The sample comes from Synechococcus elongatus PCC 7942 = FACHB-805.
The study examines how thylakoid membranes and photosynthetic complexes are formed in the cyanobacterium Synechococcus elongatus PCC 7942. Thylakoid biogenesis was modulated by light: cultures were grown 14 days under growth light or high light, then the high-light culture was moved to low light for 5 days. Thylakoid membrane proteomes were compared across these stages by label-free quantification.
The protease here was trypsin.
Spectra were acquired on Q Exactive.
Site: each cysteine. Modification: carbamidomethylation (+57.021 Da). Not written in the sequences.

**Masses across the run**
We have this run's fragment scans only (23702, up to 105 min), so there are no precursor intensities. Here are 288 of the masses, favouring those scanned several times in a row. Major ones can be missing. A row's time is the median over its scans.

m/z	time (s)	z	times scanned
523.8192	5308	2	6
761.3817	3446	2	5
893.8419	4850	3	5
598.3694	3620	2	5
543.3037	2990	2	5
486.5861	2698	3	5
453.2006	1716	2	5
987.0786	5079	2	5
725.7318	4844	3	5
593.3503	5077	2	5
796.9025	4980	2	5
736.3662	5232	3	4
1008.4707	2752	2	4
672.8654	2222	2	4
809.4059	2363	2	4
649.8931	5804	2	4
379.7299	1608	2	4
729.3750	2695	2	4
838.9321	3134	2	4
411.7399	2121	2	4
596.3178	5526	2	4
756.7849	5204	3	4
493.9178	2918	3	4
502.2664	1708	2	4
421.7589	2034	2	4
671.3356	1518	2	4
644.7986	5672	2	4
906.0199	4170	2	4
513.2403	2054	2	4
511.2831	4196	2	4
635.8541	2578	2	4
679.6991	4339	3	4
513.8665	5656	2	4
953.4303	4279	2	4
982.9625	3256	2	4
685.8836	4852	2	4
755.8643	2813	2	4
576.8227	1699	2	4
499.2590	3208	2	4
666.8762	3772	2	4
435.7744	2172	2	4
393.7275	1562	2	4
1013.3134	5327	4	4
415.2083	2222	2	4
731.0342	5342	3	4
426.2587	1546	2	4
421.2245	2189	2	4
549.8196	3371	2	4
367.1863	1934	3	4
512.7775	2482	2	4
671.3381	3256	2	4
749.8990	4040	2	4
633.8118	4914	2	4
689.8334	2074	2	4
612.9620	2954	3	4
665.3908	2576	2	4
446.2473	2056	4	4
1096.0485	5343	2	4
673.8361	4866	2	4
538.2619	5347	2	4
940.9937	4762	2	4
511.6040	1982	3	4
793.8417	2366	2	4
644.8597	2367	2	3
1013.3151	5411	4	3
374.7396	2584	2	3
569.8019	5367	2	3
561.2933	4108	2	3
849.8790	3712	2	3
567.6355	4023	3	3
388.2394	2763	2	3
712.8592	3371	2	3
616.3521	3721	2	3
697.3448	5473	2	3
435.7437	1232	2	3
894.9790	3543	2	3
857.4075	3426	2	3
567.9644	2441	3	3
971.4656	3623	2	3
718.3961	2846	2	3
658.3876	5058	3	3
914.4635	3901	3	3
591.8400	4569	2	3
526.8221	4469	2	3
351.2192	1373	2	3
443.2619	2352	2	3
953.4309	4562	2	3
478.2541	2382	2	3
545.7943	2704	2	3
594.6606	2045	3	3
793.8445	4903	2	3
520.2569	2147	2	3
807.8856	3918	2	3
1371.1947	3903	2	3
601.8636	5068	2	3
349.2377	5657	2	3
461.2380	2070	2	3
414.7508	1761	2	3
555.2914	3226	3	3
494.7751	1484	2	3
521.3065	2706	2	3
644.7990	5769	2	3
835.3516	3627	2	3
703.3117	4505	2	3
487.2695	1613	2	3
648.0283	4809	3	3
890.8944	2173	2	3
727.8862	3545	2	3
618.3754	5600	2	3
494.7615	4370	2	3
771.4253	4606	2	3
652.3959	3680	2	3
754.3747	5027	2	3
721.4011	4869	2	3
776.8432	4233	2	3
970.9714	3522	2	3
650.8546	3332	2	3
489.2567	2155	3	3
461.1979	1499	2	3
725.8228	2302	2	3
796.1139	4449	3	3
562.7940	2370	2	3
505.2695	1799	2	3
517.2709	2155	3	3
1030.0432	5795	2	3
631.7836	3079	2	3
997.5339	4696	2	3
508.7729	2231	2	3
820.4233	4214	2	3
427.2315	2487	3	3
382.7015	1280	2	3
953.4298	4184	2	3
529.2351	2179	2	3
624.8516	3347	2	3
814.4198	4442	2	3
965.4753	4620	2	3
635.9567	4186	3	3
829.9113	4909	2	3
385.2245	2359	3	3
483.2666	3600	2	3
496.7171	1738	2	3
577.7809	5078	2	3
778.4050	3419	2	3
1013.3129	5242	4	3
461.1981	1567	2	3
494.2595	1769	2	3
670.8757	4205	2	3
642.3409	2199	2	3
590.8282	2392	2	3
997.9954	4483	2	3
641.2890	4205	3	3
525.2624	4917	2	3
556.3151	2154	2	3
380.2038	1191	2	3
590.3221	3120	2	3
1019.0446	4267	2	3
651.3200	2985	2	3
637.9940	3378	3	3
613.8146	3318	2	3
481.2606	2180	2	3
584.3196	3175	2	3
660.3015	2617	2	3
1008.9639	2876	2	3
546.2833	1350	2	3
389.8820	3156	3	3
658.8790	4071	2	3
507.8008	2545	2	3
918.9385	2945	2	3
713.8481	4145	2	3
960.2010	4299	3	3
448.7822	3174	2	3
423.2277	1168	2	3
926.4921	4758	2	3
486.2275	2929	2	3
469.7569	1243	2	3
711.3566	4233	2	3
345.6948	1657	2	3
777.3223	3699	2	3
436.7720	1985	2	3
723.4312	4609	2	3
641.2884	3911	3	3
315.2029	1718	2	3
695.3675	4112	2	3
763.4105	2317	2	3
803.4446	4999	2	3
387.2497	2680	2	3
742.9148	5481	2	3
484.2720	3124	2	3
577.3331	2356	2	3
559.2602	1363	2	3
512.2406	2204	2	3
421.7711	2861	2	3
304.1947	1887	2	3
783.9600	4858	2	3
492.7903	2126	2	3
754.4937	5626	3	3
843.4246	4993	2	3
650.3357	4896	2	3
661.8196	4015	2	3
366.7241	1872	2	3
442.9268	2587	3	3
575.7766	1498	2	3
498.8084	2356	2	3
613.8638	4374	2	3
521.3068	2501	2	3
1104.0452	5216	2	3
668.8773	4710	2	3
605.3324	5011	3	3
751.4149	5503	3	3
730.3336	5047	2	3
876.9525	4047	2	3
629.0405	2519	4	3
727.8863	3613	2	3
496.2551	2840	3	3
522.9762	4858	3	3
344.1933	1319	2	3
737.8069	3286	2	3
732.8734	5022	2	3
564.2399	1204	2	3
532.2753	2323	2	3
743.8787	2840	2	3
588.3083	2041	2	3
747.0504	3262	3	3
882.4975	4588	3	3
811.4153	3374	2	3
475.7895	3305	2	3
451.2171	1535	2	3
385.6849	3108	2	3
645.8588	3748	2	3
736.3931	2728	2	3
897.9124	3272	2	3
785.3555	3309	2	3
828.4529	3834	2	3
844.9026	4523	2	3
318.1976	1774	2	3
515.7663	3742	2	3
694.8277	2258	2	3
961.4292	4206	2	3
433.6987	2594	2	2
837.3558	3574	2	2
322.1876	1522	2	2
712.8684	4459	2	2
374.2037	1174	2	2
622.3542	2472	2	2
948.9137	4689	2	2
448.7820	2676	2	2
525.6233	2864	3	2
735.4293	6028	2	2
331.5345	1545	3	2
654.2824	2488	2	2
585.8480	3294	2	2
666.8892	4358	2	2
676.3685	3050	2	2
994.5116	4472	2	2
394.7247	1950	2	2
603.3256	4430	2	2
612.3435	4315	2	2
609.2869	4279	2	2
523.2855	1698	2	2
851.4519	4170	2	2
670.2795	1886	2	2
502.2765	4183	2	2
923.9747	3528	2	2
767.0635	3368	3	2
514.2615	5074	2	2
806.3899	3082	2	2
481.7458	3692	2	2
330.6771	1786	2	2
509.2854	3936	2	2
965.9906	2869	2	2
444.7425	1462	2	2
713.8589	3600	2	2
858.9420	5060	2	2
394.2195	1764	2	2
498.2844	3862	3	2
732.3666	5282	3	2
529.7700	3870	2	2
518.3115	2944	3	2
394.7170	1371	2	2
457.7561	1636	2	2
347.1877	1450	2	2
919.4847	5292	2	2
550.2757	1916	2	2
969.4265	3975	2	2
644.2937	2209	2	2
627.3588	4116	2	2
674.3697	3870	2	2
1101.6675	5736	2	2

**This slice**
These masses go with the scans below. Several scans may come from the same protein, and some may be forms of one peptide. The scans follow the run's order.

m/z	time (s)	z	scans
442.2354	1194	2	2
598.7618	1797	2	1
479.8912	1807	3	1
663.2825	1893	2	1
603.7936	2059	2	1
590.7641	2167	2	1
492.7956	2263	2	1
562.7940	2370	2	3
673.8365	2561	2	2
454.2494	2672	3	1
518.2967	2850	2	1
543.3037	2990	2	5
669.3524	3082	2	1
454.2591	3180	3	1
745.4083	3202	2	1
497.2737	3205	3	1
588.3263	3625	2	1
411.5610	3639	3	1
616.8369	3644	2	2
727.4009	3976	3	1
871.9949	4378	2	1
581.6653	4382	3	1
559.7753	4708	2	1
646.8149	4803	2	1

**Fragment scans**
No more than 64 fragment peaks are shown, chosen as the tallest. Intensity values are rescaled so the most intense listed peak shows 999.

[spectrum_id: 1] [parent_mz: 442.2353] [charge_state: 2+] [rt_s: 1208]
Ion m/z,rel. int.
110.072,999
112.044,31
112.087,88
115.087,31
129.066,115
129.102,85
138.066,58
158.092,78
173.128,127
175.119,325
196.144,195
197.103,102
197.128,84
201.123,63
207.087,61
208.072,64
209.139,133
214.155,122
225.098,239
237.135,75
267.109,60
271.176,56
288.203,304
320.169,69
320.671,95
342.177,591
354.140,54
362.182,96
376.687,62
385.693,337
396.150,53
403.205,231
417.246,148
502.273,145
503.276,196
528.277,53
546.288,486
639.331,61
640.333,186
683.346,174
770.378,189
Annotated peaks: {"y(1)": 175.12, "y(2)": 288.20, "y(3)": 417.25, "y(4)": 546.29, "y(5)": 683.35, "y(5)^2": 342.18, "y(6)": 770.38, "y(6)^2": 385.69, "b(2)": 201.12, "y(1)-NH3": 158.09, "y(2)-NH3": 271.18, "y(4)-H2O": 528.28, "y(6)-H2O^2": 376.69, "b(3)-H2O": 320.17, "a(2)": 173.13, "int SH-CO": 197.10, "int SH-H2O": 207.09, "int SH": 225.10, "int HE": 267.11, "int SHE": 354.14, "int HEE": 396.15, "imm. H": 110.07, "imm. R-NH3": 112.09}
Matches:
1. ISHEELR (99%)
Source protein: Probable phosphoketolase (Synpcc7942_2080, Q31LF9)

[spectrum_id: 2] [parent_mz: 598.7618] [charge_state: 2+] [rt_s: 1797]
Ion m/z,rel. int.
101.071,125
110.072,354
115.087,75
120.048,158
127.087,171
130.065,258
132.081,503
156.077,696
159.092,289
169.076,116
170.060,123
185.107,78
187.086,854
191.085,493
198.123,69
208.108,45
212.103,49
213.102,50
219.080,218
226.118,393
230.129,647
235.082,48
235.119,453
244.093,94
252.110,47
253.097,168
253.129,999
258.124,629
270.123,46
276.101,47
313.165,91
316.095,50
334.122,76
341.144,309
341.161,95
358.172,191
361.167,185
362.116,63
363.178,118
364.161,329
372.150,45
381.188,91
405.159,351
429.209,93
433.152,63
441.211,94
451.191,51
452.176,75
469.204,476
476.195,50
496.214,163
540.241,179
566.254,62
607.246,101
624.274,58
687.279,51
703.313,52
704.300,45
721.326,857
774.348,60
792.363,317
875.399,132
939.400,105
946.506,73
Annotated peaks: {"y(1)": 156.08, "y(2)": 253.13, "y(3)": 381.19, "y(4)": 496.21, "y(5)": 624.27, "y(6)": 721.33, "y(6)^2": 361.17, "y(7)": 792.36, "y(8)": 939.40, "b(2)": 258.12, "b(3)": 405.16, "b(4)": 476.20, "y(2)-H2O": 235.12, "y(3)-H2O": 363.18, "y(3)-NH3": 364.16, "y(5)-NH3": 607.25, "y(6)-H2O": 703.31, "y(6)-NH3": 704.30, "y(7)-H2O": 774.35, "y(8)-CH4SO": 875.40, "b(3)-CH4SO": 341.16, "a(2)": 230.13, "int M(+15.99)A-CO": 191.09, "int PQ-CO": 198.12, "int M(+15.99)A": 219.08, "int PQ": 226.12, "int QD": 244.09, "int WM(+15.99)": 334.12, "int PQD": 341.14, "int QDQ": 372.15, "int PQDQ": 469.20, "int PQDQP": 566.25, "imm. Q": 101.07, "imm. H": 110.07, "imm. W": 159.09}
Matches:
1. AWM(+15.99)APQDQPH (99%)
Source protein: Photosystem II D2 protein (psbD1, P11005) (or a close relative)

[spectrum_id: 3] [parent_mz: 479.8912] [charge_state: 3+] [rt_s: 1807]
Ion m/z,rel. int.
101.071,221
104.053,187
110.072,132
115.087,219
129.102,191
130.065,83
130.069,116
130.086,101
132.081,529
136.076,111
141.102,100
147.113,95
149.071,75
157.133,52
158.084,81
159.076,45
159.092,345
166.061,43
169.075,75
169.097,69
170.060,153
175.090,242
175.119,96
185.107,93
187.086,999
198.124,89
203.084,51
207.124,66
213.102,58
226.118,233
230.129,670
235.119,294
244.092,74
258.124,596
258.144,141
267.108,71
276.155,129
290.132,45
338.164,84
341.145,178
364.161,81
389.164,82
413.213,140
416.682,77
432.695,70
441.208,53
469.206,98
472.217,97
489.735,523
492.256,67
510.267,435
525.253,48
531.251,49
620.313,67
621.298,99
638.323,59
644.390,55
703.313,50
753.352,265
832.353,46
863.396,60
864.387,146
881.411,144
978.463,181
Annotated peaks: {"y(1)": 147.11, "y(2)": 276.16, "y(3)": 413.21, "y(4)": 510.27, "y(5)": 638.32, "y(6)": 753.35, "y(7)": 881.41, "y(7)^2": 441.21, "y(8)": 978.46, "y(8)^2": 489.74, "y(9)^2": 525.25, "b(2)": 258.12, "b(3)": 389.16, "y(1)-H2O": 129.10, "y(1)-NH3": 130.09, "y(2)-H2O": 258.14, "y(2)-NH3^2": 130.07, "y(4)-H2O": 492.26, "y(5)-H2O": 620.31, "y(5)-NH3": 621.30, "y(7)-H2O": 863.40, "y(7)-NH3": 864.39, "y(7)-NH3^2": 432.70, "a(2)": 230.13, "int AP-CO": 141.10, "int AP": 169.10, "int MA-CO": 175.09, "int PQ-CO": 198.12, "int MA": 203.08, "int PH-CO": 207.12, "int PQ": 226.12, "int PH": 235.12, "int QD": 244.09, "int HE": 267.11, "int PQD": 341.15, "int PHE": 364.16, "int PQDQ": 469.21, "int PQDQPH": 703.31, "imm. Q": 101.07, "imm. M": 104.05, "imm. H": 110.07, "imm. W": 159.09}
Matches:
1. AWMAPQDQPHEK (99%)
Source protein: Photosystem II D2 protein (psbD1, P11005) (or a close relative)

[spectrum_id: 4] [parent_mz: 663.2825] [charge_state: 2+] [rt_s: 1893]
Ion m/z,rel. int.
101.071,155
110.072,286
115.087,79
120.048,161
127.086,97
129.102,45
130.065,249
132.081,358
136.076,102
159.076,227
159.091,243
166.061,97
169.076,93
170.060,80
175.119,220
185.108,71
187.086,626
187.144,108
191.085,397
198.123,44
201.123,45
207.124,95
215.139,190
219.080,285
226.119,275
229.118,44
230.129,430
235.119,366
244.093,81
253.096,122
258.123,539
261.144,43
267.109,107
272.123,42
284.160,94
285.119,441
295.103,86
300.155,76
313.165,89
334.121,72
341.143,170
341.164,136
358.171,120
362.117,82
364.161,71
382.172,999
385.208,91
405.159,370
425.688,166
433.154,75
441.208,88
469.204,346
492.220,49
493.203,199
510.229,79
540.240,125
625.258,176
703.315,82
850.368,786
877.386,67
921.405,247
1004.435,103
Compared with scan 2, this peptide measures about 129.04 Da heavier. Recurring here: scan 2's b(2) and b(3). Shifted by that mass: that scan's y(1) to 285.12 (y(2) here), y(2) to 382.17 (y(3) here), y(3) to 510.23 (y(4) here), y(4) to 625.26 (y(5) here), y(6) to 850.37 (y(7) here).
Annotated peaks: {"y(2)": 285.12, "y(3)": 382.17, "y(4)": 510.23, "y(5)": 625.26, "y(7)": 850.37, "y(7)^2": 425.69, "y(8)": 921.41, "b(2)": 258.12, "b(3)": 405.16, "y(2)-H2O": 267.11, "y(3)-H2O": 364.16, "y(4)-H2O": 492.22, "y(4)-NH3": 493.20, "a(2)": 230.13, "int M(+15.99)A-CO": 191.09, "int PQ-CO": 198.12, "int PH-CO": 207.12, "int M(+15.99)A": 219.08, "int PQ": 226.12, "int PH": 235.12, "int QD": 244.09, "int WM(+15.99)": 334.12, "int PQD": 341.14, "int PQDQ": 469.20, "int PQDQPH": 703.32, "imm. Q": 101.07, "imm. H": 110.07, "imm. W": 159.09}
Matches:
1. AWM(+15.99)APQDQPHE (99%)
Source protein: Photosystem II D2 protein (psbD1, P11005) (or a close relative)

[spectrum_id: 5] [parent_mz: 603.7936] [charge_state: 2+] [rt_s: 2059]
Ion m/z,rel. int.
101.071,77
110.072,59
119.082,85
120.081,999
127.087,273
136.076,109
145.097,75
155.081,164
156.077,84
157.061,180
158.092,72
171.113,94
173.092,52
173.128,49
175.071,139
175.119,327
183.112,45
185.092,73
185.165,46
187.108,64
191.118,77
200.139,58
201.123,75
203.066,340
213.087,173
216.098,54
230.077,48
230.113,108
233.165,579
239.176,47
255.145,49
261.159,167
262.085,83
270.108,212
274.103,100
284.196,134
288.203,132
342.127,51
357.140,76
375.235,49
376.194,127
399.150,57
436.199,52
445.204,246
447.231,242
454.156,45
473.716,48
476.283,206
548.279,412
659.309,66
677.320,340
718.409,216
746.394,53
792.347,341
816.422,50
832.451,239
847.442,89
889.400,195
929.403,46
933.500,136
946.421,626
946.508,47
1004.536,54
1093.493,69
Annotated peaks: {"y(1)": 175.12, "y(3)": 376.19, "y(4)": 447.23, "y(5)": 548.28, "y(6)": 677.32, "y(7)": 792.35, "y(8)": 889.40, "y(8)^2": 445.20, "y(9)": 946.42, "y(9)^2": 473.72, "y(10)": 1093.49, "b(2)": 261.16, "b(6)": 659.31, "y(1)-NH3": 158.09, "y(8)-H2O^2": 436.20, "y(9)-NH3": 929.40, "a(2)": 233.17, "int GP-CO": 127.09, "int TA-CO": 145.10, "int GP": 155.08, "int TA": 173.09, "int PD-CO": 185.09, "int PD": 213.09, "int GPD": 270.11, "int PDE": 342.13, "int GPDE": 399.15, "imm. F": 120.08}
Matches:
1. LFGPDETASNR (99%)
Source protein: Probable phosphoketolase (Synpcc7942_2080, Q31LF9)

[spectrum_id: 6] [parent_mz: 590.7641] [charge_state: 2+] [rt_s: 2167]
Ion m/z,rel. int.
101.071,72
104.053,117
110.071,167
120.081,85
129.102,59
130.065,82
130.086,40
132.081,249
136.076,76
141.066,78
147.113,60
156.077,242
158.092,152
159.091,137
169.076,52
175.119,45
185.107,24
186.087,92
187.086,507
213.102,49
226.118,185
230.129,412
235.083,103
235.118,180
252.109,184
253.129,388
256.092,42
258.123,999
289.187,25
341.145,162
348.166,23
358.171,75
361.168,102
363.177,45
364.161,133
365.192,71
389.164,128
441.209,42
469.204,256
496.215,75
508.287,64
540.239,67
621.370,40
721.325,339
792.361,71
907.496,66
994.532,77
Against scan 2, the neutral mass is about 16.00 Da lighter. The peaks in common include scan 2's b(2), y(1), y(2), y(4), y(6), y(6)^2 and y(7). Moved by the same mass: scan 2's b(3) to 389.16.
Annotated peaks: {"y(1)": 156.08, "y(2)": 253.13, "y(4)": 496.22, "y(6)": 721.33, "y(6)^2": 361.17, "y(7)": 792.36, "b(2)": 258.12, "b(3)": 389.16, "y(2)-H2O": 235.12, "y(3)-H2O": 363.18, "y(3)-NH3": 364.16, "a(2)": 230.13, "int PQ": 226.12, "int PQD": 341.15, "int PQDQ": 469.20, "imm. Q": 101.07, "imm. M": 104.05, "imm. H": 110.07, "imm. W": 159.09}
Matches:
1. AWMAPQDQPH (99%)
Source protein: Photosystem II D2 protein (psbD1, P11005) (or a close relative)

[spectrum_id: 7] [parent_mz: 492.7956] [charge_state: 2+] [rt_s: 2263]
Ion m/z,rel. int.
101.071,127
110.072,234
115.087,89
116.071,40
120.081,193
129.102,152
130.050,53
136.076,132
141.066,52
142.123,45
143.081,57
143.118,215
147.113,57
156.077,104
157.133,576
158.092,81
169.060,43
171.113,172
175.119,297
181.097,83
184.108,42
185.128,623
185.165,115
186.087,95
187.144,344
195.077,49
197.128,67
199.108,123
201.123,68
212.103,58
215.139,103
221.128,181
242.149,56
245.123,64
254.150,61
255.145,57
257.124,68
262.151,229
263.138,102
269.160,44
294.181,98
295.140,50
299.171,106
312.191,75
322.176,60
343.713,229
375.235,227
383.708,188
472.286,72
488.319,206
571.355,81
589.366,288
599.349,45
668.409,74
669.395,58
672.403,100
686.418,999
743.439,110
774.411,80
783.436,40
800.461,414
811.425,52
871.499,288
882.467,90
Annotated peaks: {"y(1)": 175.12, "y(2)": 262.15, "y(3)": 375.24, "y(4)": 488.32, "y(5)": 589.37, "y(6)": 686.42, "y(6)^2": 343.71, "y(7)": 800.46, "y(8)": 871.50, "b(2)": 185.13, "b(3)": 299.17, "y(1)-NH3": 158.09, "y(2)-NH3": 245.12, "y(5)-H2O": 571.36, "y(6)-H2O": 668.41, "y(6)-NH3": 669.40, "y(7)-NH3": 783.44, "a(2)": 157.13, "int PT-CO": 171.11, "int PT-H2O": 181.10, "int NP-CO": 184.11, "int AN": 186.09, "int TL-CO": 187.14, "int TL-H2O": 197.13, "int PT": 199.11, "int LS": 201.12, "int NP": 212.10, "int TL": 215.14, "int PTL-H2O": 294.18, "int PTL": 312.19}
Matches:
1. IANPTLLSR (99%)
Source protein: Probable phosphoketolase (Synpcc7942_2080, Q31LF9)

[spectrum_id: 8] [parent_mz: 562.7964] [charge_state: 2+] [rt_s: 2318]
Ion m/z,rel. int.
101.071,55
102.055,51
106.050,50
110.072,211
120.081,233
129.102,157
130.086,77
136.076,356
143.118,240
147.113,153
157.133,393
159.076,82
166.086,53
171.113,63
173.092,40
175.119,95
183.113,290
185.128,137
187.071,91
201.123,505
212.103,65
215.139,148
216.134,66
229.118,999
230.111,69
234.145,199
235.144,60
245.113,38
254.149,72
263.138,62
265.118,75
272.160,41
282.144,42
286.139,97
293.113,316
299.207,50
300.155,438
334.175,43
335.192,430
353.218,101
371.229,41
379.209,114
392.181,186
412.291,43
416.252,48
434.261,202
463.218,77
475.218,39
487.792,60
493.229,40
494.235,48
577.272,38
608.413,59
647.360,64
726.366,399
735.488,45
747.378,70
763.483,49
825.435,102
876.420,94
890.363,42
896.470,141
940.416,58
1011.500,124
Annotated peaks: {"y(1)": 147.11, "y(2)": 234.15, "y(3)": 335.19, "y(4)": 434.26, "y(6)": 726.37, "y(7)": 825.44, "y(8)": 896.47, "y(9)": 1011.50, "b(2)": 229.12, "b(3)": 300.16, "y(1)-H2O": 129.10, "y(1)-NH3": 130.09, "y(2)-H2O": 216.13, "y(4)-H2O": 416.25, "b(3)-H2O": 282.14, "a(2)": 201.12, "a(3)": 272.16, "int AV-CO": 143.12, "int DA-CO": 159.08, "int AV": 171.11, "int DA": 187.07, "int VY-CO": 235.14, "int VY": 263.14, "int YE-CO": 265.12, "int DAV": 286.14, "int YE": 293.11, "int AVY": 334.18, "int VYE": 392.18, "int AVYE": 463.22, "int YEVT": 493.23, "imm. E": 102.06, "imm. Y": 136.08}
Matches:
1. LDAVYEVTSK (99%)
Source protein: Probable phosphoketolase (Synpcc7942_2080, Q31LF9)

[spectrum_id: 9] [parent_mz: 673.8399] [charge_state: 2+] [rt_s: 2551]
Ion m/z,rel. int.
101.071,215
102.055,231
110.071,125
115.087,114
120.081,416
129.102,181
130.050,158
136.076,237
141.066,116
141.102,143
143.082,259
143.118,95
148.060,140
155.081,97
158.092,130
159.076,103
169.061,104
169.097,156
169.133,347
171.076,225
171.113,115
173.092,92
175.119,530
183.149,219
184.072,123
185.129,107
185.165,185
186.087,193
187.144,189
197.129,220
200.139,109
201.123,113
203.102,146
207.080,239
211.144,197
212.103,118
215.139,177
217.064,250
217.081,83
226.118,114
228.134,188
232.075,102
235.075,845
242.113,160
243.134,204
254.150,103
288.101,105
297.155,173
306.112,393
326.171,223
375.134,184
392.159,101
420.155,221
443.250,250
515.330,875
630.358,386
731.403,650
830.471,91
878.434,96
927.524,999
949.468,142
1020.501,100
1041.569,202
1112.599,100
Annotated peaks: {"y(1)": 175.12, "y(5)": 515.33, "y(6)": 630.36, "y(7)": 731.40, "y(8)": 830.47, "y(9)": 927.52, "y(10)": 1041.57, "y(11)": 1112.60, "b(2)": 235.08, "b(3)": 306.11, "b(4)": 420.16, "y(1)-NH3": 158.09, "b(2)-CH4SO": 171.08, "b(2)-H2O": 217.06, "b(3)-CH4SO": 242.11, "b(3)-H2O": 288.10, "a(2)": 207.08, "a(4)": 392.16, "int SA-H2O": 141.07, "int GL-CO": 143.12, "int SA": 159.08, "int PV-CO": 169.13, "int GL": 171.11, "int AN": 186.09, "int PV": 197.13, "int VT": 201.12, "int NP": 212.10, "int TN(+0.98)": 217.08, "int GGL": 228.13}
Matches:
1. M(+15.99)SANPVTN(+0.98)GGLLR (99%)
Source protein: Probable phosphoketolase (Synpcc7942_2080, Q31LF9)

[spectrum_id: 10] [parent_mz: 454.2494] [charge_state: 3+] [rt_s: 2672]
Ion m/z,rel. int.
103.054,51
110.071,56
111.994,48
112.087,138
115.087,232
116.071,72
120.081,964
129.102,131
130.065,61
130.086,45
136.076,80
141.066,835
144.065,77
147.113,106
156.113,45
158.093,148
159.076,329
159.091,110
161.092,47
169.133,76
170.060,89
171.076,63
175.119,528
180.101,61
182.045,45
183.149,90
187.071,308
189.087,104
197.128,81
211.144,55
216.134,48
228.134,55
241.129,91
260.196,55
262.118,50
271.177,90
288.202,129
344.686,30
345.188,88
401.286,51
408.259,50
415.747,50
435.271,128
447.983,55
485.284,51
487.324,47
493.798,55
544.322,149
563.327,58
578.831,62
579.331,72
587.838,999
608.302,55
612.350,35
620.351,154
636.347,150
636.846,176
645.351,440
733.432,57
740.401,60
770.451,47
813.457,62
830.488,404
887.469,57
Annotated peaks: {"y(1)": 175.12, "y(2)": 288.20, "y(3)": 435.27, "y(4)": 563.33, "y(5)": 620.35, "y(6)": 733.43, "y(7)": 830.49, "y(7)^2": 415.75, "y(8)^2": 493.80, "y(9)^2": 544.32, "y(10)^2": 587.84, "y(11)^2": 645.35, "b(2)": 187.07, "y(1)-NH3": 158.09, "y(2)-NH3": 271.18, "y(7)-NH3": 813.46, "y(8)-NH3^2": 485.28, "y(10)-H2O^2": 578.83, "y(11)-H2O^2": 636.35, "a(2)": 159.08, "int ST-CO": 161.09, "int ST-H2O": 171.08, "int PL-CO": 183.15, "int ST": 189.09, "int PL": 211.14, "int STR": 345.19, "imm. R-NH3": 112.09, "imm. F": 120.08, "y(10)-H2O^2 iso1": 579.33, "y(11)-H2O^2 iso1": 636.85}
Matches:
1. ADSTRPLGQFLR (99%)
Source protein: Probable phosphoketolase (Synpcc7942_2080, Q31LF9)

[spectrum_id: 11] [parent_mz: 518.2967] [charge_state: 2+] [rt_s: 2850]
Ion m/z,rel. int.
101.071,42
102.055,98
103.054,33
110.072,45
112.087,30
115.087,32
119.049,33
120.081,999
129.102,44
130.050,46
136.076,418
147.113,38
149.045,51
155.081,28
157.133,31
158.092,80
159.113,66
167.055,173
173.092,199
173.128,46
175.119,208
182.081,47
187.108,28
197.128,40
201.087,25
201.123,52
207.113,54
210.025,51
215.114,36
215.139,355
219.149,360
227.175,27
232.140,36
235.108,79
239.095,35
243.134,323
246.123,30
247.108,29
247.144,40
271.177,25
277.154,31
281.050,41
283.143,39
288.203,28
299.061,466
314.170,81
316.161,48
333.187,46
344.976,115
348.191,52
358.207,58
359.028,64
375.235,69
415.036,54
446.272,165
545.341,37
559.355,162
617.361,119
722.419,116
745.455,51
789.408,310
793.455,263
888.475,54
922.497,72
Annotated peaks: {"y(1)": 175.12, "y(2)": 232.14, "y(3)": 333.19, "y(4)": 446.27, "y(5)": 559.36, "y(6)": 722.42, "y(7)": 793.46, "y(8)": 922.50, "b(2)": 243.13, "b(3)": 314.17, "y(1)-NH3": 158.09, "y(2)-NH3": 215.11, "y(3)-NH3": 316.16, "y(5)-H2O^2": 271.18, "a(2)": 215.14, "int AYL": 348.19, "imm. E": 102.06, "imm. R-NH3": 112.09, "imm. Y": 136.08}
Matches:
1. LEAYLLTGR (99%)
Source protein: Probable phosphoketolase (Synpcc7942_2080, Q31LF9)

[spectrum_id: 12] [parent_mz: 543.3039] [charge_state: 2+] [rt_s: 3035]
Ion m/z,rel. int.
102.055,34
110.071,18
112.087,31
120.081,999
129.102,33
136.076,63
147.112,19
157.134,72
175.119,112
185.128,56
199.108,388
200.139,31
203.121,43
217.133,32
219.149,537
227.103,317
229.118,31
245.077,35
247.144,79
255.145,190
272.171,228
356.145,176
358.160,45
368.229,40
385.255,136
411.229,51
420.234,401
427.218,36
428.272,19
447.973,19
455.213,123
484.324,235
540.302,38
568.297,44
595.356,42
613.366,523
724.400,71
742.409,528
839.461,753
Annotated peaks: {"y(1)": 175.12, "y(2)": 272.17, "y(3)": 385.26, "y(4)": 484.32, "y(5)": 613.37, "y(6)": 742.41, "y(7)": 839.46, "y(7)^2": 420.23, "b(2)": 247.14, "y(2)-NH3": 255.15, "y(3)-NH3": 368.23, "y(5)-H2O": 595.36, "y(6)-H2O": 724.40, "y(7)-H2O^2": 411.23, "a(2)": 219.15, "int PE-CO": 199.11, "int PE": 227.10, "int EV": 229.12, "int PEE": 356.15, "int EEV": 358.16, "int PEEV": 455.21, "int PEEVL": 568.30, "imm. E": 102.06, "imm. R-NH3": 112.09, "imm. F": 120.08}
Matches:
1. VFPEEVLPR (99%)
Source protein: Photosystem II D2 protein (psbD1, P11005) (or a close relative)

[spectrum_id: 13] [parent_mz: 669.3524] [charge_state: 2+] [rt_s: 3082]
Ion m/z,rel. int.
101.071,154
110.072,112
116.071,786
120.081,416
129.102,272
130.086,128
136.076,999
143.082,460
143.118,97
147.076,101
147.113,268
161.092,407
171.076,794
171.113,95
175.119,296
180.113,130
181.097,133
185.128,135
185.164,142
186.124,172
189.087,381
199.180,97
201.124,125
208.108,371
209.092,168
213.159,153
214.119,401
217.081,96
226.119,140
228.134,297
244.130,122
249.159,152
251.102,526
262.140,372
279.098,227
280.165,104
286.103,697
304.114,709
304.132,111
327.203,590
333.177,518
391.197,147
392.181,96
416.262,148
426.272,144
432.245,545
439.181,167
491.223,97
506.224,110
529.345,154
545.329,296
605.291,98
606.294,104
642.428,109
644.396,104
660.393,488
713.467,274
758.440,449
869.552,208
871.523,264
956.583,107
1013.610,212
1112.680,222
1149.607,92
Annotated peaks: {"y(1)": 147.11, "y(2)": 262.14, "y(3)": 333.18, "y(4)": 432.25, "y(5)": 545.33, "y(6)": 644.40, "y(7)": 758.44, "y(8)": 871.52, "y(10)": 1149.61, "b(2)": 189.09, "b(3)": 304.11, "y(1)-H2O": 129.10, "y(1)-NH3": 130.09, "y(2)-H2O": 244.13, "b(2)-H2O": 171.08, "b(3)-H2O": 286.10, "a(2)": 161.09, "int VA-CO": 143.12, "int VA": 171.11, "int VI-CO": 185.16, "int NV-CO": 186.12, "int VI": 213.16, "int NV": 214.12, "int TD": 217.08, "int IN": 228.13, "int DY-CO": 251.10, "int DY": 279.10, "int INV": 327.20, "int YIN": 391.20, "int DYI": 392.18, "int NVIV": 426.27, "int DYIN": 506.22, "imm. Y": 136.08}
Matches:
1. STDYINVIVADK (99%)
Source protein: Probable phosphoketolase (Synpcc7942_2080, Q31LF9)

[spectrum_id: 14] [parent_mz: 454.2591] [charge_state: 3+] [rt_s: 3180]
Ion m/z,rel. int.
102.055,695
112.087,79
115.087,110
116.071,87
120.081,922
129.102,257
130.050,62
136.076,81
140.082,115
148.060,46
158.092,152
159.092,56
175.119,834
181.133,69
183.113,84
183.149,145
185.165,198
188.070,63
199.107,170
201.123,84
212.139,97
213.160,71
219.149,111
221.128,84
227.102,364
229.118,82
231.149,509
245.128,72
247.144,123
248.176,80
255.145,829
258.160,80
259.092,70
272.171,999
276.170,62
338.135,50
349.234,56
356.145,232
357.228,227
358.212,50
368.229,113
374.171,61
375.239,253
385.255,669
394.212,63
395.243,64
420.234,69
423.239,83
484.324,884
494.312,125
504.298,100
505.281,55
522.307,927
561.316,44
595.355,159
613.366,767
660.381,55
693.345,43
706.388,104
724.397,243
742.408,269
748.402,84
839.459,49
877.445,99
Against scan 12, this peptide measures about 275.16 Da heavier. The peaks in common include that scan's y(1), y(2), y(3), y(4), y(5), y(6), y(7) and y(7)^2. Moved by the same mass: that scan's b(2) to 522.31 (b(4) here).
Annotated peaks: {"y(1)": 175.12, "y(2)": 272.17, "y(3)": 385.26, "y(4)": 484.32, "y(5)": 613.37, "y(6)": 742.41, "y(7)": 839.46, "y(7)^2": 420.23, "b(2)": 276.17, "b(3)": 375.24, "b(4)": 522.31, "b(6)": 748.40, "b(7)": 877.45, "y(1)-NH3": 158.09, "y(2)-NH3": 255.15, "y(3)-NH3": 368.23, "y(5)-H2O": 595.36, "y(6)-H2O": 724.40, "b(2)-H2O": 258.16, "b(3)-H2O": 357.23, "b(3)-NH3": 358.21, "b(4)-H2O": 504.30, "b(4)-NH3": 505.28, "a(2)": 248.18, "a(4)": 494.31, "int VL-CO": 185.17, "int PE-CO": 199.11, "int EV-CO": 201.12, "int VL": 213.16, "int FV-CO": 219.15, "int PE": 227.10, "int EV": 229.12, "int FP": 245.13, "int FV": 247.14, "int EE": 259.09, "int PEE-H2O": 338.14, "int PEE": 356.15, "int FPE": 374.17, "int FVF": 394.21, "imm. E": 102.06, "imm. R-NH3": 112.09, "imm. F": 120.08}
Matches:
1. KFVFPEEVLPR (99%)
Source protein: Photosystem II D2 protein (psbD1, P11005) (or a close relative)

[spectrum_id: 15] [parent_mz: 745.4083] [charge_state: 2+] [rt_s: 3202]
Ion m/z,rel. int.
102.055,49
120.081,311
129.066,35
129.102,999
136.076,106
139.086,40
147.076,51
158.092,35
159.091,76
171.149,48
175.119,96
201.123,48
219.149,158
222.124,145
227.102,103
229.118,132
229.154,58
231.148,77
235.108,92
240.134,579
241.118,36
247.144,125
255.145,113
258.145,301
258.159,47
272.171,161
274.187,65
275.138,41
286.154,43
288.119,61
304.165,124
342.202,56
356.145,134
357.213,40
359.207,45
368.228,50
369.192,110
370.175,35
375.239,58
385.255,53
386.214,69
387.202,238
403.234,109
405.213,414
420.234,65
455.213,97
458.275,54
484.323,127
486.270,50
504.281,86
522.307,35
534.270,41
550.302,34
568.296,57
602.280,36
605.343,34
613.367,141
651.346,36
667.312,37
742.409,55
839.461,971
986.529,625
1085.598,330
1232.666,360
Against scan 14, this peptide measures about 129.05 Da heavier. The peaks in common include that scan's y(1), y(2), y(3), y(4), y(5), y(6), y(7) and y(7)^2. Shifted by that mass: that scan's b(2) to 405.21 (b(3) here), b(3) to 504.28 (b(4) here), b(4) to 651.35 (b(5) here).
Annotated peaks: {"y(1)": 175.12, "y(2)": 272.17, "y(3)": 385.26, "y(4)": 484.32, "y(5)": 613.37, "y(6)": 742.41, "y(7)": 839.46, "y(7)^2": 420.23, "y(8)": 986.53, "y(9)": 1085.60, "y(10)": 1232.67, "b(2)": 258.15, "b(3)": 405.21, "b(4)": 504.28, "b(5)": 651.35, "y(1)-NH3": 158.09, "y(2)-NH3": 255.15, "y(3)-NH3": 368.23, "b(2)-H2O": 240.13, "b(2)-NH3": 241.12, "b(3)-H2O": 387.20, "b(4)-H2O": 486.27, "a(1)": 102.06, "int EV-CO": 201.12, "int FV-CO": 219.15, "int PE": 227.10, "int EV": 229.12, "int FV": 247.14, "int EVL": 342.20, "int PEE": 356.15, "int KFV": 375.24, "int PEEV": 455.21, "int KFVF": 522.31, "int PEEVL": 568.30, "imm. F": 120.08}
Matches:
1. EKFVFPEEVLPR (99%)
Source protein: Photosystem II D2 protein (psbD1, P11005) (or a close relative)

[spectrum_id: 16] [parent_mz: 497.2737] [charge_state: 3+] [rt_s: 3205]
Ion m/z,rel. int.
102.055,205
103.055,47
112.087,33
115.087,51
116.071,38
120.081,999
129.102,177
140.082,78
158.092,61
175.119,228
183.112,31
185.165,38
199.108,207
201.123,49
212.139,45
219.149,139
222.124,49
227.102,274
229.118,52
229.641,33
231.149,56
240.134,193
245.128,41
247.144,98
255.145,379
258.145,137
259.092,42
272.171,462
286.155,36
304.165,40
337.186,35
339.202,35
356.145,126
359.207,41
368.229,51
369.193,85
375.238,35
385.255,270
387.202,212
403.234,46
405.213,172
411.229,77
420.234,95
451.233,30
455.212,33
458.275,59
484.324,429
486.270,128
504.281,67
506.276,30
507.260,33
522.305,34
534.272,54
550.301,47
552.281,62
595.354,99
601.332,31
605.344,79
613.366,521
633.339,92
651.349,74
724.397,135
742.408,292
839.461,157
Same neutral mass as scan 15, at another charge and at about the same time. Shared peaks include that scan's y(1), y(2), y(3), y(4), y(5), y(6), y(7) and y(7)^2.
Annotated peaks: {"y(1)": 175.12, "y(2)": 272.17, "y(3)": 385.26, "y(4)": 484.32, "y(5)": 613.37, "y(6)": 742.41, "y(7)": 839.46, "y(7)^2": 420.23, "b(2)": 258.15, "b(3)": 405.21, "b(4)": 504.28, "b(5)": 651.35, "y(1)-NH3": 158.09, "y(2)-NH3": 255.15, "y(3)-NH3": 368.23, "y(5)-H2O": 595.35, "y(6)-H2O": 724.40, "y(7)-H2O^2": 411.23, "b(2)-H2O": 240.13, "b(3)-H2O": 387.20, "b(4)-H2O": 486.27, "b(5)-H2O": 633.34, "a(1)": 102.06, "int PE-CO": 199.11, "int EV-CO": 201.12, "int FV-CO": 219.15, "int PE": 227.10, "int EV": 229.12, "int FP": 245.13, "int FV": 247.14, "int EE": 259.09, "int PEE": 356.15, "int KFV": 375.24, "int PEEV": 455.21, "int KFVF": 522.31, "imm. R-NH3": 112.09, "imm. F": 120.08}
Matches:
1. EKFVFPEEVLPR (99%)
Source protein: Photosystem II D2 protein (psbD1, P11005) (or a close relative)

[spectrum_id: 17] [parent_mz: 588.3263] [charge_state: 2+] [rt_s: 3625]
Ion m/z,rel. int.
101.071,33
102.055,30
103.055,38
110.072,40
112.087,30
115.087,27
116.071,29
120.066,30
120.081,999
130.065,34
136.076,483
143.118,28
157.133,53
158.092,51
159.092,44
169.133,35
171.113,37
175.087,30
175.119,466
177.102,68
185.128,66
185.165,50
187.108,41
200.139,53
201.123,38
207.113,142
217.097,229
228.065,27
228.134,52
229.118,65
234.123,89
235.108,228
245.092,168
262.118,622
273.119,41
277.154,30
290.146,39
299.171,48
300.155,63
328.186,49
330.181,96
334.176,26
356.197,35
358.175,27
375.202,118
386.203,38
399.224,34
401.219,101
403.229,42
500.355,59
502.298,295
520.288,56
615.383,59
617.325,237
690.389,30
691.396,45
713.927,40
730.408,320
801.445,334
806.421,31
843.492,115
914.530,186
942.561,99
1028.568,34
Annotated peaks: {"y(1)": 175.12, "y(2)": 290.15, "y(3)": 403.23, "y(4)": 502.30, "y(5)": 617.33, "y(6)": 730.41, "y(7)": 801.45, "y(8)": 914.53, "y(9)": 1028.57, "b(2)": 262.12, "b(3)": 375.20, "y(1)-NH3": 158.09, "y(2)-NH3": 273.12, "y(3)-NH3": 386.20, "b(2)-NH3": 245.09, "b(3)-NH3": 358.18, "a(2)": 234.12, "int LA-CO": 157.13, "int LA": 185.13, "int NL-CO": 200.14, "int ID-CO": 201.12, "int NL": 228.13, "int ID": 229.12, "int NLA": 299.17, "int AID": 300.16, "int IDV": 328.19, "int AIDV": 399.22, "imm. R-NH3": 112.09, "imm. F": 120.08}
Matches:
1. FNLAIDVIDR (99%)
Source protein: Probable phosphoketolase (Synpcc7942_2080, Q31LF9)

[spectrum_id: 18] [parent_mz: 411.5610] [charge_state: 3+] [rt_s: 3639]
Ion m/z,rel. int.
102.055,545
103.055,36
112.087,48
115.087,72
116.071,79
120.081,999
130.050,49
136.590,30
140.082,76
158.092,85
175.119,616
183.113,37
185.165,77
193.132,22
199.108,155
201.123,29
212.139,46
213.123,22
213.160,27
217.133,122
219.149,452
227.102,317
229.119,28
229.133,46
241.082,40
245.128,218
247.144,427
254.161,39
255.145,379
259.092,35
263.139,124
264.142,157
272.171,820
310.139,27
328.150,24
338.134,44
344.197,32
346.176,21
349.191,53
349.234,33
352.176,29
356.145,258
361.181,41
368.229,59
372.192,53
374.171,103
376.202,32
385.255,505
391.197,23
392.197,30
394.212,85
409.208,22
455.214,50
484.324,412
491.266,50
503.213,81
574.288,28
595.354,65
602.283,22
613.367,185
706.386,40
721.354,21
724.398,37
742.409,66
Compared with scan 14, the neutral mass is about 128.09 Da lighter. Recurring here: that scan's y(1), y(2), y(3), y(4), y(5) and y(6). Shifted by that mass: scan 14's b(3) to 247.14 (b(2) here), b(4) to 394.21 (b(3) here).
Annotated peaks: {"y(1)": 175.12, "y(2)": 272.17, "y(2)^2": 136.59, "y(3)": 385.26, "y(3)^2": 193.13, "y(4)": 484.32, "y(5)": 613.37, "y(6)": 742.41, "b(2)": 247.14, "b(3)": 394.21, "b(4)": 491.27, "y(1)-NH3": 158.09, "y(2)-H2O": 254.16, "y(2)-NH3": 255.15, "y(3)-NH3": 368.23, "y(5)-H2O": 595.35, "y(6)-H2O": 724.40, "b(2)-H2O": 229.13, "b(3)-H2O": 376.20, "a(2)": 219.15, "int VL-CO": 185.17, "int PE-CO": 199.11, "int EV-CO": 201.12, "int VL": 213.16, "int FP-CO": 217.13, "int PE": 227.10, "int EV": 229.12, "int EE-H2O": 241.08, "int FP": 245.13, "int EE": 259.09, "int PEE-H2O": 338.13, "int VFP": 344.20, "int PEE": 356.15, "int FPE": 374.17, "int PEEV": 455.21, "int FPEE": 503.21, "imm. E": 102.06, "imm. R-NH3": 112.09, "imm. F": 120.08}
Matches:
1. FVFPEEVLPR (99%)
Source protein: Photosystem II D2 protein (psbD1, P11005) (or a close relative)

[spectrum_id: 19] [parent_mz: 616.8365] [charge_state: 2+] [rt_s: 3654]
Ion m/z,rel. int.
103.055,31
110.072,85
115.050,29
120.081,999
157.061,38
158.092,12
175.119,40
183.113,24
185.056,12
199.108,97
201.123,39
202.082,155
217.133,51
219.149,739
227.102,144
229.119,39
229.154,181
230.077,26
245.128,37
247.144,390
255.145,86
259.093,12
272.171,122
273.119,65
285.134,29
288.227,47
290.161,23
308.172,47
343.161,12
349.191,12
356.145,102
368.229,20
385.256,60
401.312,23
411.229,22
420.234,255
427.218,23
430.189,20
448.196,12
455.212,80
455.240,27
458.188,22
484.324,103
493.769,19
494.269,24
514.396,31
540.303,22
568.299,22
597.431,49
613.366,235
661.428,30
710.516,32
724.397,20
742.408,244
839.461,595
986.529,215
The same neutral mass as scan 18, in a different charge state and at about the same time. Shared peaks include scan 18's b(2), y(1), y(2), y(3), y(4), y(5) and y(6).
Annotated peaks: {"y(1)": 175.12, "y(2)": 272.17, "y(3)": 385.26, "y(4)": 484.32, "y(5)": 613.37, "y(6)": 742.41, "y(7)": 839.46, "y(7)^2": 420.23, "y(8)": 986.53, "y(8)^2": 493.77, "b(2)": 247.14, "y(1)-NH3": 158.09, "y(2)-NH3": 255.15, "y(3)-NH3": 368.23, "y(6)-H2O": 724.40, "y(7)-H2O^2": 411.23, "a(2)": 219.15, "int PE-CO": 199.11, "int EV-CO": 201.12, "int FP-CO": 217.13, "int PE": 227.10, "int EV": 229.12, "int FP": 245.13, "int EE": 259.09, "int PEE": 356.15, "int PEEV": 455.21, "int PEEVL": 568.30, "imm. F": 120.08}
Matches:
1. FVFPEEVLPR (99%)
Source protein: Photosystem II D2 protein (psbD1, P11005) (or a close relative)

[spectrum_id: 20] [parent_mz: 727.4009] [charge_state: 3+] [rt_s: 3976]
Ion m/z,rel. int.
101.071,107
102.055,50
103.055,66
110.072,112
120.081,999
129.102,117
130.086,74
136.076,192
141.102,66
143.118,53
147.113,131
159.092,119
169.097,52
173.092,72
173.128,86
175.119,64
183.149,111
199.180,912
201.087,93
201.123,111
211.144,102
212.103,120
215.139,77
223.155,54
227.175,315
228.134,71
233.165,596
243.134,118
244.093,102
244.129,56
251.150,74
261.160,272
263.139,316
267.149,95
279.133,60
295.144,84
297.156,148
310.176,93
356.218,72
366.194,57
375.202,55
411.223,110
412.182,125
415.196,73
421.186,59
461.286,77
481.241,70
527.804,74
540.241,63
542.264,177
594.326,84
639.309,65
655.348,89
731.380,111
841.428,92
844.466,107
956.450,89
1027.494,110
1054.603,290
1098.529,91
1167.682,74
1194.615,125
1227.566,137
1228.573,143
Annotated peaks: {"y(1)": 147.11, "y(2)": 310.18, "y(4)": 481.24, "y(5)": 594.33, "y(6)": 731.38, "y(6)^2": 366.19, "y(7)": 844.47, "y(9)": 1054.60, "y(9)^2": 527.80, "y(10)": 1167.68, "b(2)": 261.16, "b(3)": 375.20, "y(1)-H2O": 129.10, "y(1)-NH3": 130.09, "a(2)": 233.17, "int GAV": 228.13, "int DGA": 244.09, "int PAQ": 297.16, "int PAQD": 412.18, "int PILH": 461.29, "int PAQDGA": 540.24, "imm. Q": 101.07, "imm. H": 110.07, "imm. F": 120.08, "imm. Y": 136.08}
Matches:
1. FLNPAQDGAVLPILHLNGYK (99%)
Source protein: Probable phosphoketolase (Synpcc7942_2080, Q31LF9)
Probably co-isolated: LIEAADWLMTYK, 2+, precursor 727.37. Ions: b(2) 227.18, b(3) 356.22, y(3) 411.22, y(4) 542.26, y(5) 655.35, y(6) 841.43, y(7) 956.45, y(8) 1027.49, y(9) 1098.53, y(10) 1227.57

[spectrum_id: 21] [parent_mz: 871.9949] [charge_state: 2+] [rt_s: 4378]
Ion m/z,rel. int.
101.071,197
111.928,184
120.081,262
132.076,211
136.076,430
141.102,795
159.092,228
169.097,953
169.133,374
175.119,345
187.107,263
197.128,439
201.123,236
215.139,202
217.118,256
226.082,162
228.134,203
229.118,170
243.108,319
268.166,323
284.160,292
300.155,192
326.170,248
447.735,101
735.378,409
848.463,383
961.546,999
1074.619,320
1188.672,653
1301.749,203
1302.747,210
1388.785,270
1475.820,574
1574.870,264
Annotated peaks: {"y(1)": 175.12, "y(6)": 735.38, "y(7)": 848.46, "y(8)": 961.55, "y(10)": 1188.67, "y(11)": 1301.75, "y(12)": 1388.79, "y(13)": 1475.82, "b(2)": 169.10, "b(3)": 268.17, "a(2)": 141.10, "int PV-CO": 169.13, "int VS": 187.11, "int PV": 197.13, "int SL": 201.12, "int LN": 228.13, "int PVS": 284.16, "imm. W": 159.09, "y(11) iso1": 1302.75}
Matches:
1. APVSSLNILLSSTVWR (99%)
Source protein: Probable phosphoketolase (Synpcc7942_2080, Q31LF9)

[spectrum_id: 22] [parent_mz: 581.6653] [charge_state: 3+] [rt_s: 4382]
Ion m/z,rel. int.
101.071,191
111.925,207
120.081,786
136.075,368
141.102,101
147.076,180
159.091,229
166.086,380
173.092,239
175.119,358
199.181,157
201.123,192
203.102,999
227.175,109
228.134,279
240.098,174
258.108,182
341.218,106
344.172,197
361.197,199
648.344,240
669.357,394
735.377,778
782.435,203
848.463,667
Same neutral mass as scan 21, at another charge and at about the same time. Recurring here: scan 21's y(1), y(6) and y(7).
Annotated peaks: {"y(1)": 175.12, "y(2)": 361.20, "y(5)": 648.34, "y(6)": 735.38, "y(7)": 848.46, "b(7)": 669.36, "b(8)": 782.44, "y(2)-NH3": 344.17, "a(2)": 141.10, "int IL-CO": 199.18, "int SL": 201.12, "int IL": 227.18, "int LN": 228.13, "int LNI": 341.22, "imm. W": 159.09}
Matches:
1. APVSSLNILLSSTVWR (90%)
Source protein: Probable phosphoketolase (Synpcc7942_2080, Q31LF9)

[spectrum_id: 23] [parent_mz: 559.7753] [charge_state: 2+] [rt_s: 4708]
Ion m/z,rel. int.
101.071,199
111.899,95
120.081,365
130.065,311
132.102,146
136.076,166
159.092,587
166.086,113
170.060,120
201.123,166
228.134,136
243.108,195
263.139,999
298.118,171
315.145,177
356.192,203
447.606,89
Annotated peaks: {"y(1)": 166.09, "y(2)": 263.14, "b(2)": 228.13, "b(3)": 356.19, "int NQ": 243.11, "int QW": 315.15, "imm. Q": 101.07, "imm. F": 120.08, "imm. W": 159.09}
Matches:
1. INQWQWPF (98%)
Source protein: Probable phosphoketolase (Synpcc7942_2080, Q31LF9)

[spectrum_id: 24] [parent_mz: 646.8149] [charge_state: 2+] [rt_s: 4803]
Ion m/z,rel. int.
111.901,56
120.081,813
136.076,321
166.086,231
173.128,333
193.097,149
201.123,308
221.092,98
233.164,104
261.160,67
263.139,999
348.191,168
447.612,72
Annotated peaks: {"y(1)": 166.09, "y(2)": 263.14, "b(2)": 201.12, "b(3)": 348.19, "a(2)": 173.13, "int GY-CO": 193.10, "int GY": 221.09, "int LF-CO": 233.16, "int LF": 261.16, "imm. F": 120.08, "imm. Y": 136.08}
Matches:
1. SLFIGYGYEPF (70%)
Source protein: Probable phosphoketolase (Synpcc7942_2080, Q31LF9), if the peptide is right

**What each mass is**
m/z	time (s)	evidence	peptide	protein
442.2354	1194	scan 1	ISHEELR	Synpcc7942_2080
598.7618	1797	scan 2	AWM(+15.99)APQDQPH	psbD1 (or a close relative)
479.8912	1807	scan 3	AWMAPQDQPHEK	psbD1 (or a close relative)
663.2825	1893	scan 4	AWM(+15.99)APQDQPHE	psbD1 (or a close relative)
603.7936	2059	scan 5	LFGPDETASNR	Synpcc7942_2080
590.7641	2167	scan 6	AWMAPQDQPH	psbD1 (or a close relative)
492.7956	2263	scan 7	IANPTLLSR	Synpcc7942_2080
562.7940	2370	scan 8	LDAVYEVTSK	Synpcc7942_2080
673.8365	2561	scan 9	M(+15.99)SANPVTN(+0.98)GGLLR	Synpcc7942_2080
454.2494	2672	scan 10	ADSTRPLGQFLR	Synpcc7942_2080
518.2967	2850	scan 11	LEAYLLTGR	Synpcc7942_2080
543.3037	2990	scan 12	VFPEEVLPR	psbD1 (or a close relative)
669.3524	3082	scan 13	STDYINVIVADK	Synpcc7942_2080
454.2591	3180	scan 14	KFVFPEEVLPR	psbD1 (or a close relative)
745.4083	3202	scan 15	EKFVFPEEVLPR	psbD1 (or a close relative)
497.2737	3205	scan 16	EKFVFPEEVLPR	psbD1 (or a close relative)
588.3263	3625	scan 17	FNLAIDVIDR	Synpcc7942_2080
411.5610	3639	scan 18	FVFPEEVLPR	psbD1 (or a close relative)
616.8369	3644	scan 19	FVFPEEVLPR	psbD1 (or a close relative)
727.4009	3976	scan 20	FLNPAQDGAVLPILHLNGYK	Synpcc7942_2080
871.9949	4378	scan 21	APVSSLNILLSSTVWR	Synpcc7942_2080
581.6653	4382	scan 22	APVSSLNILLSSTVWR	Synpcc7942_2080
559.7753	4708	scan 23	INQWQWPF	Synpcc7942_2080
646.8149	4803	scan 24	SLFIGYGYEPF (uncertain)	Synpcc7942_2080, if the peptide is right

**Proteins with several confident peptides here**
- Scans 1, 5, 7, 8, 9, 10, 11, 13, 17, 20, 21, 22 and 23: 12 peptides of Probable phosphoketolase (Synpcc7942_2080, Q31LF9). These scans cover residues 195-230, 364-376, 399-410, 422-442, 477-485, 521-536, 582-593, 744-753 and 789-796 of its 796 residues. Scan 24 may belong here too.
- Scans 2, 3, 4, 6, 12, 14, 15, 16, 18 and 19: 7 peptides of Photosystem II D2 protein (psbD1, P11005). These scans cover residues 327-348 of its 352 residues. Each could also come from a close relative.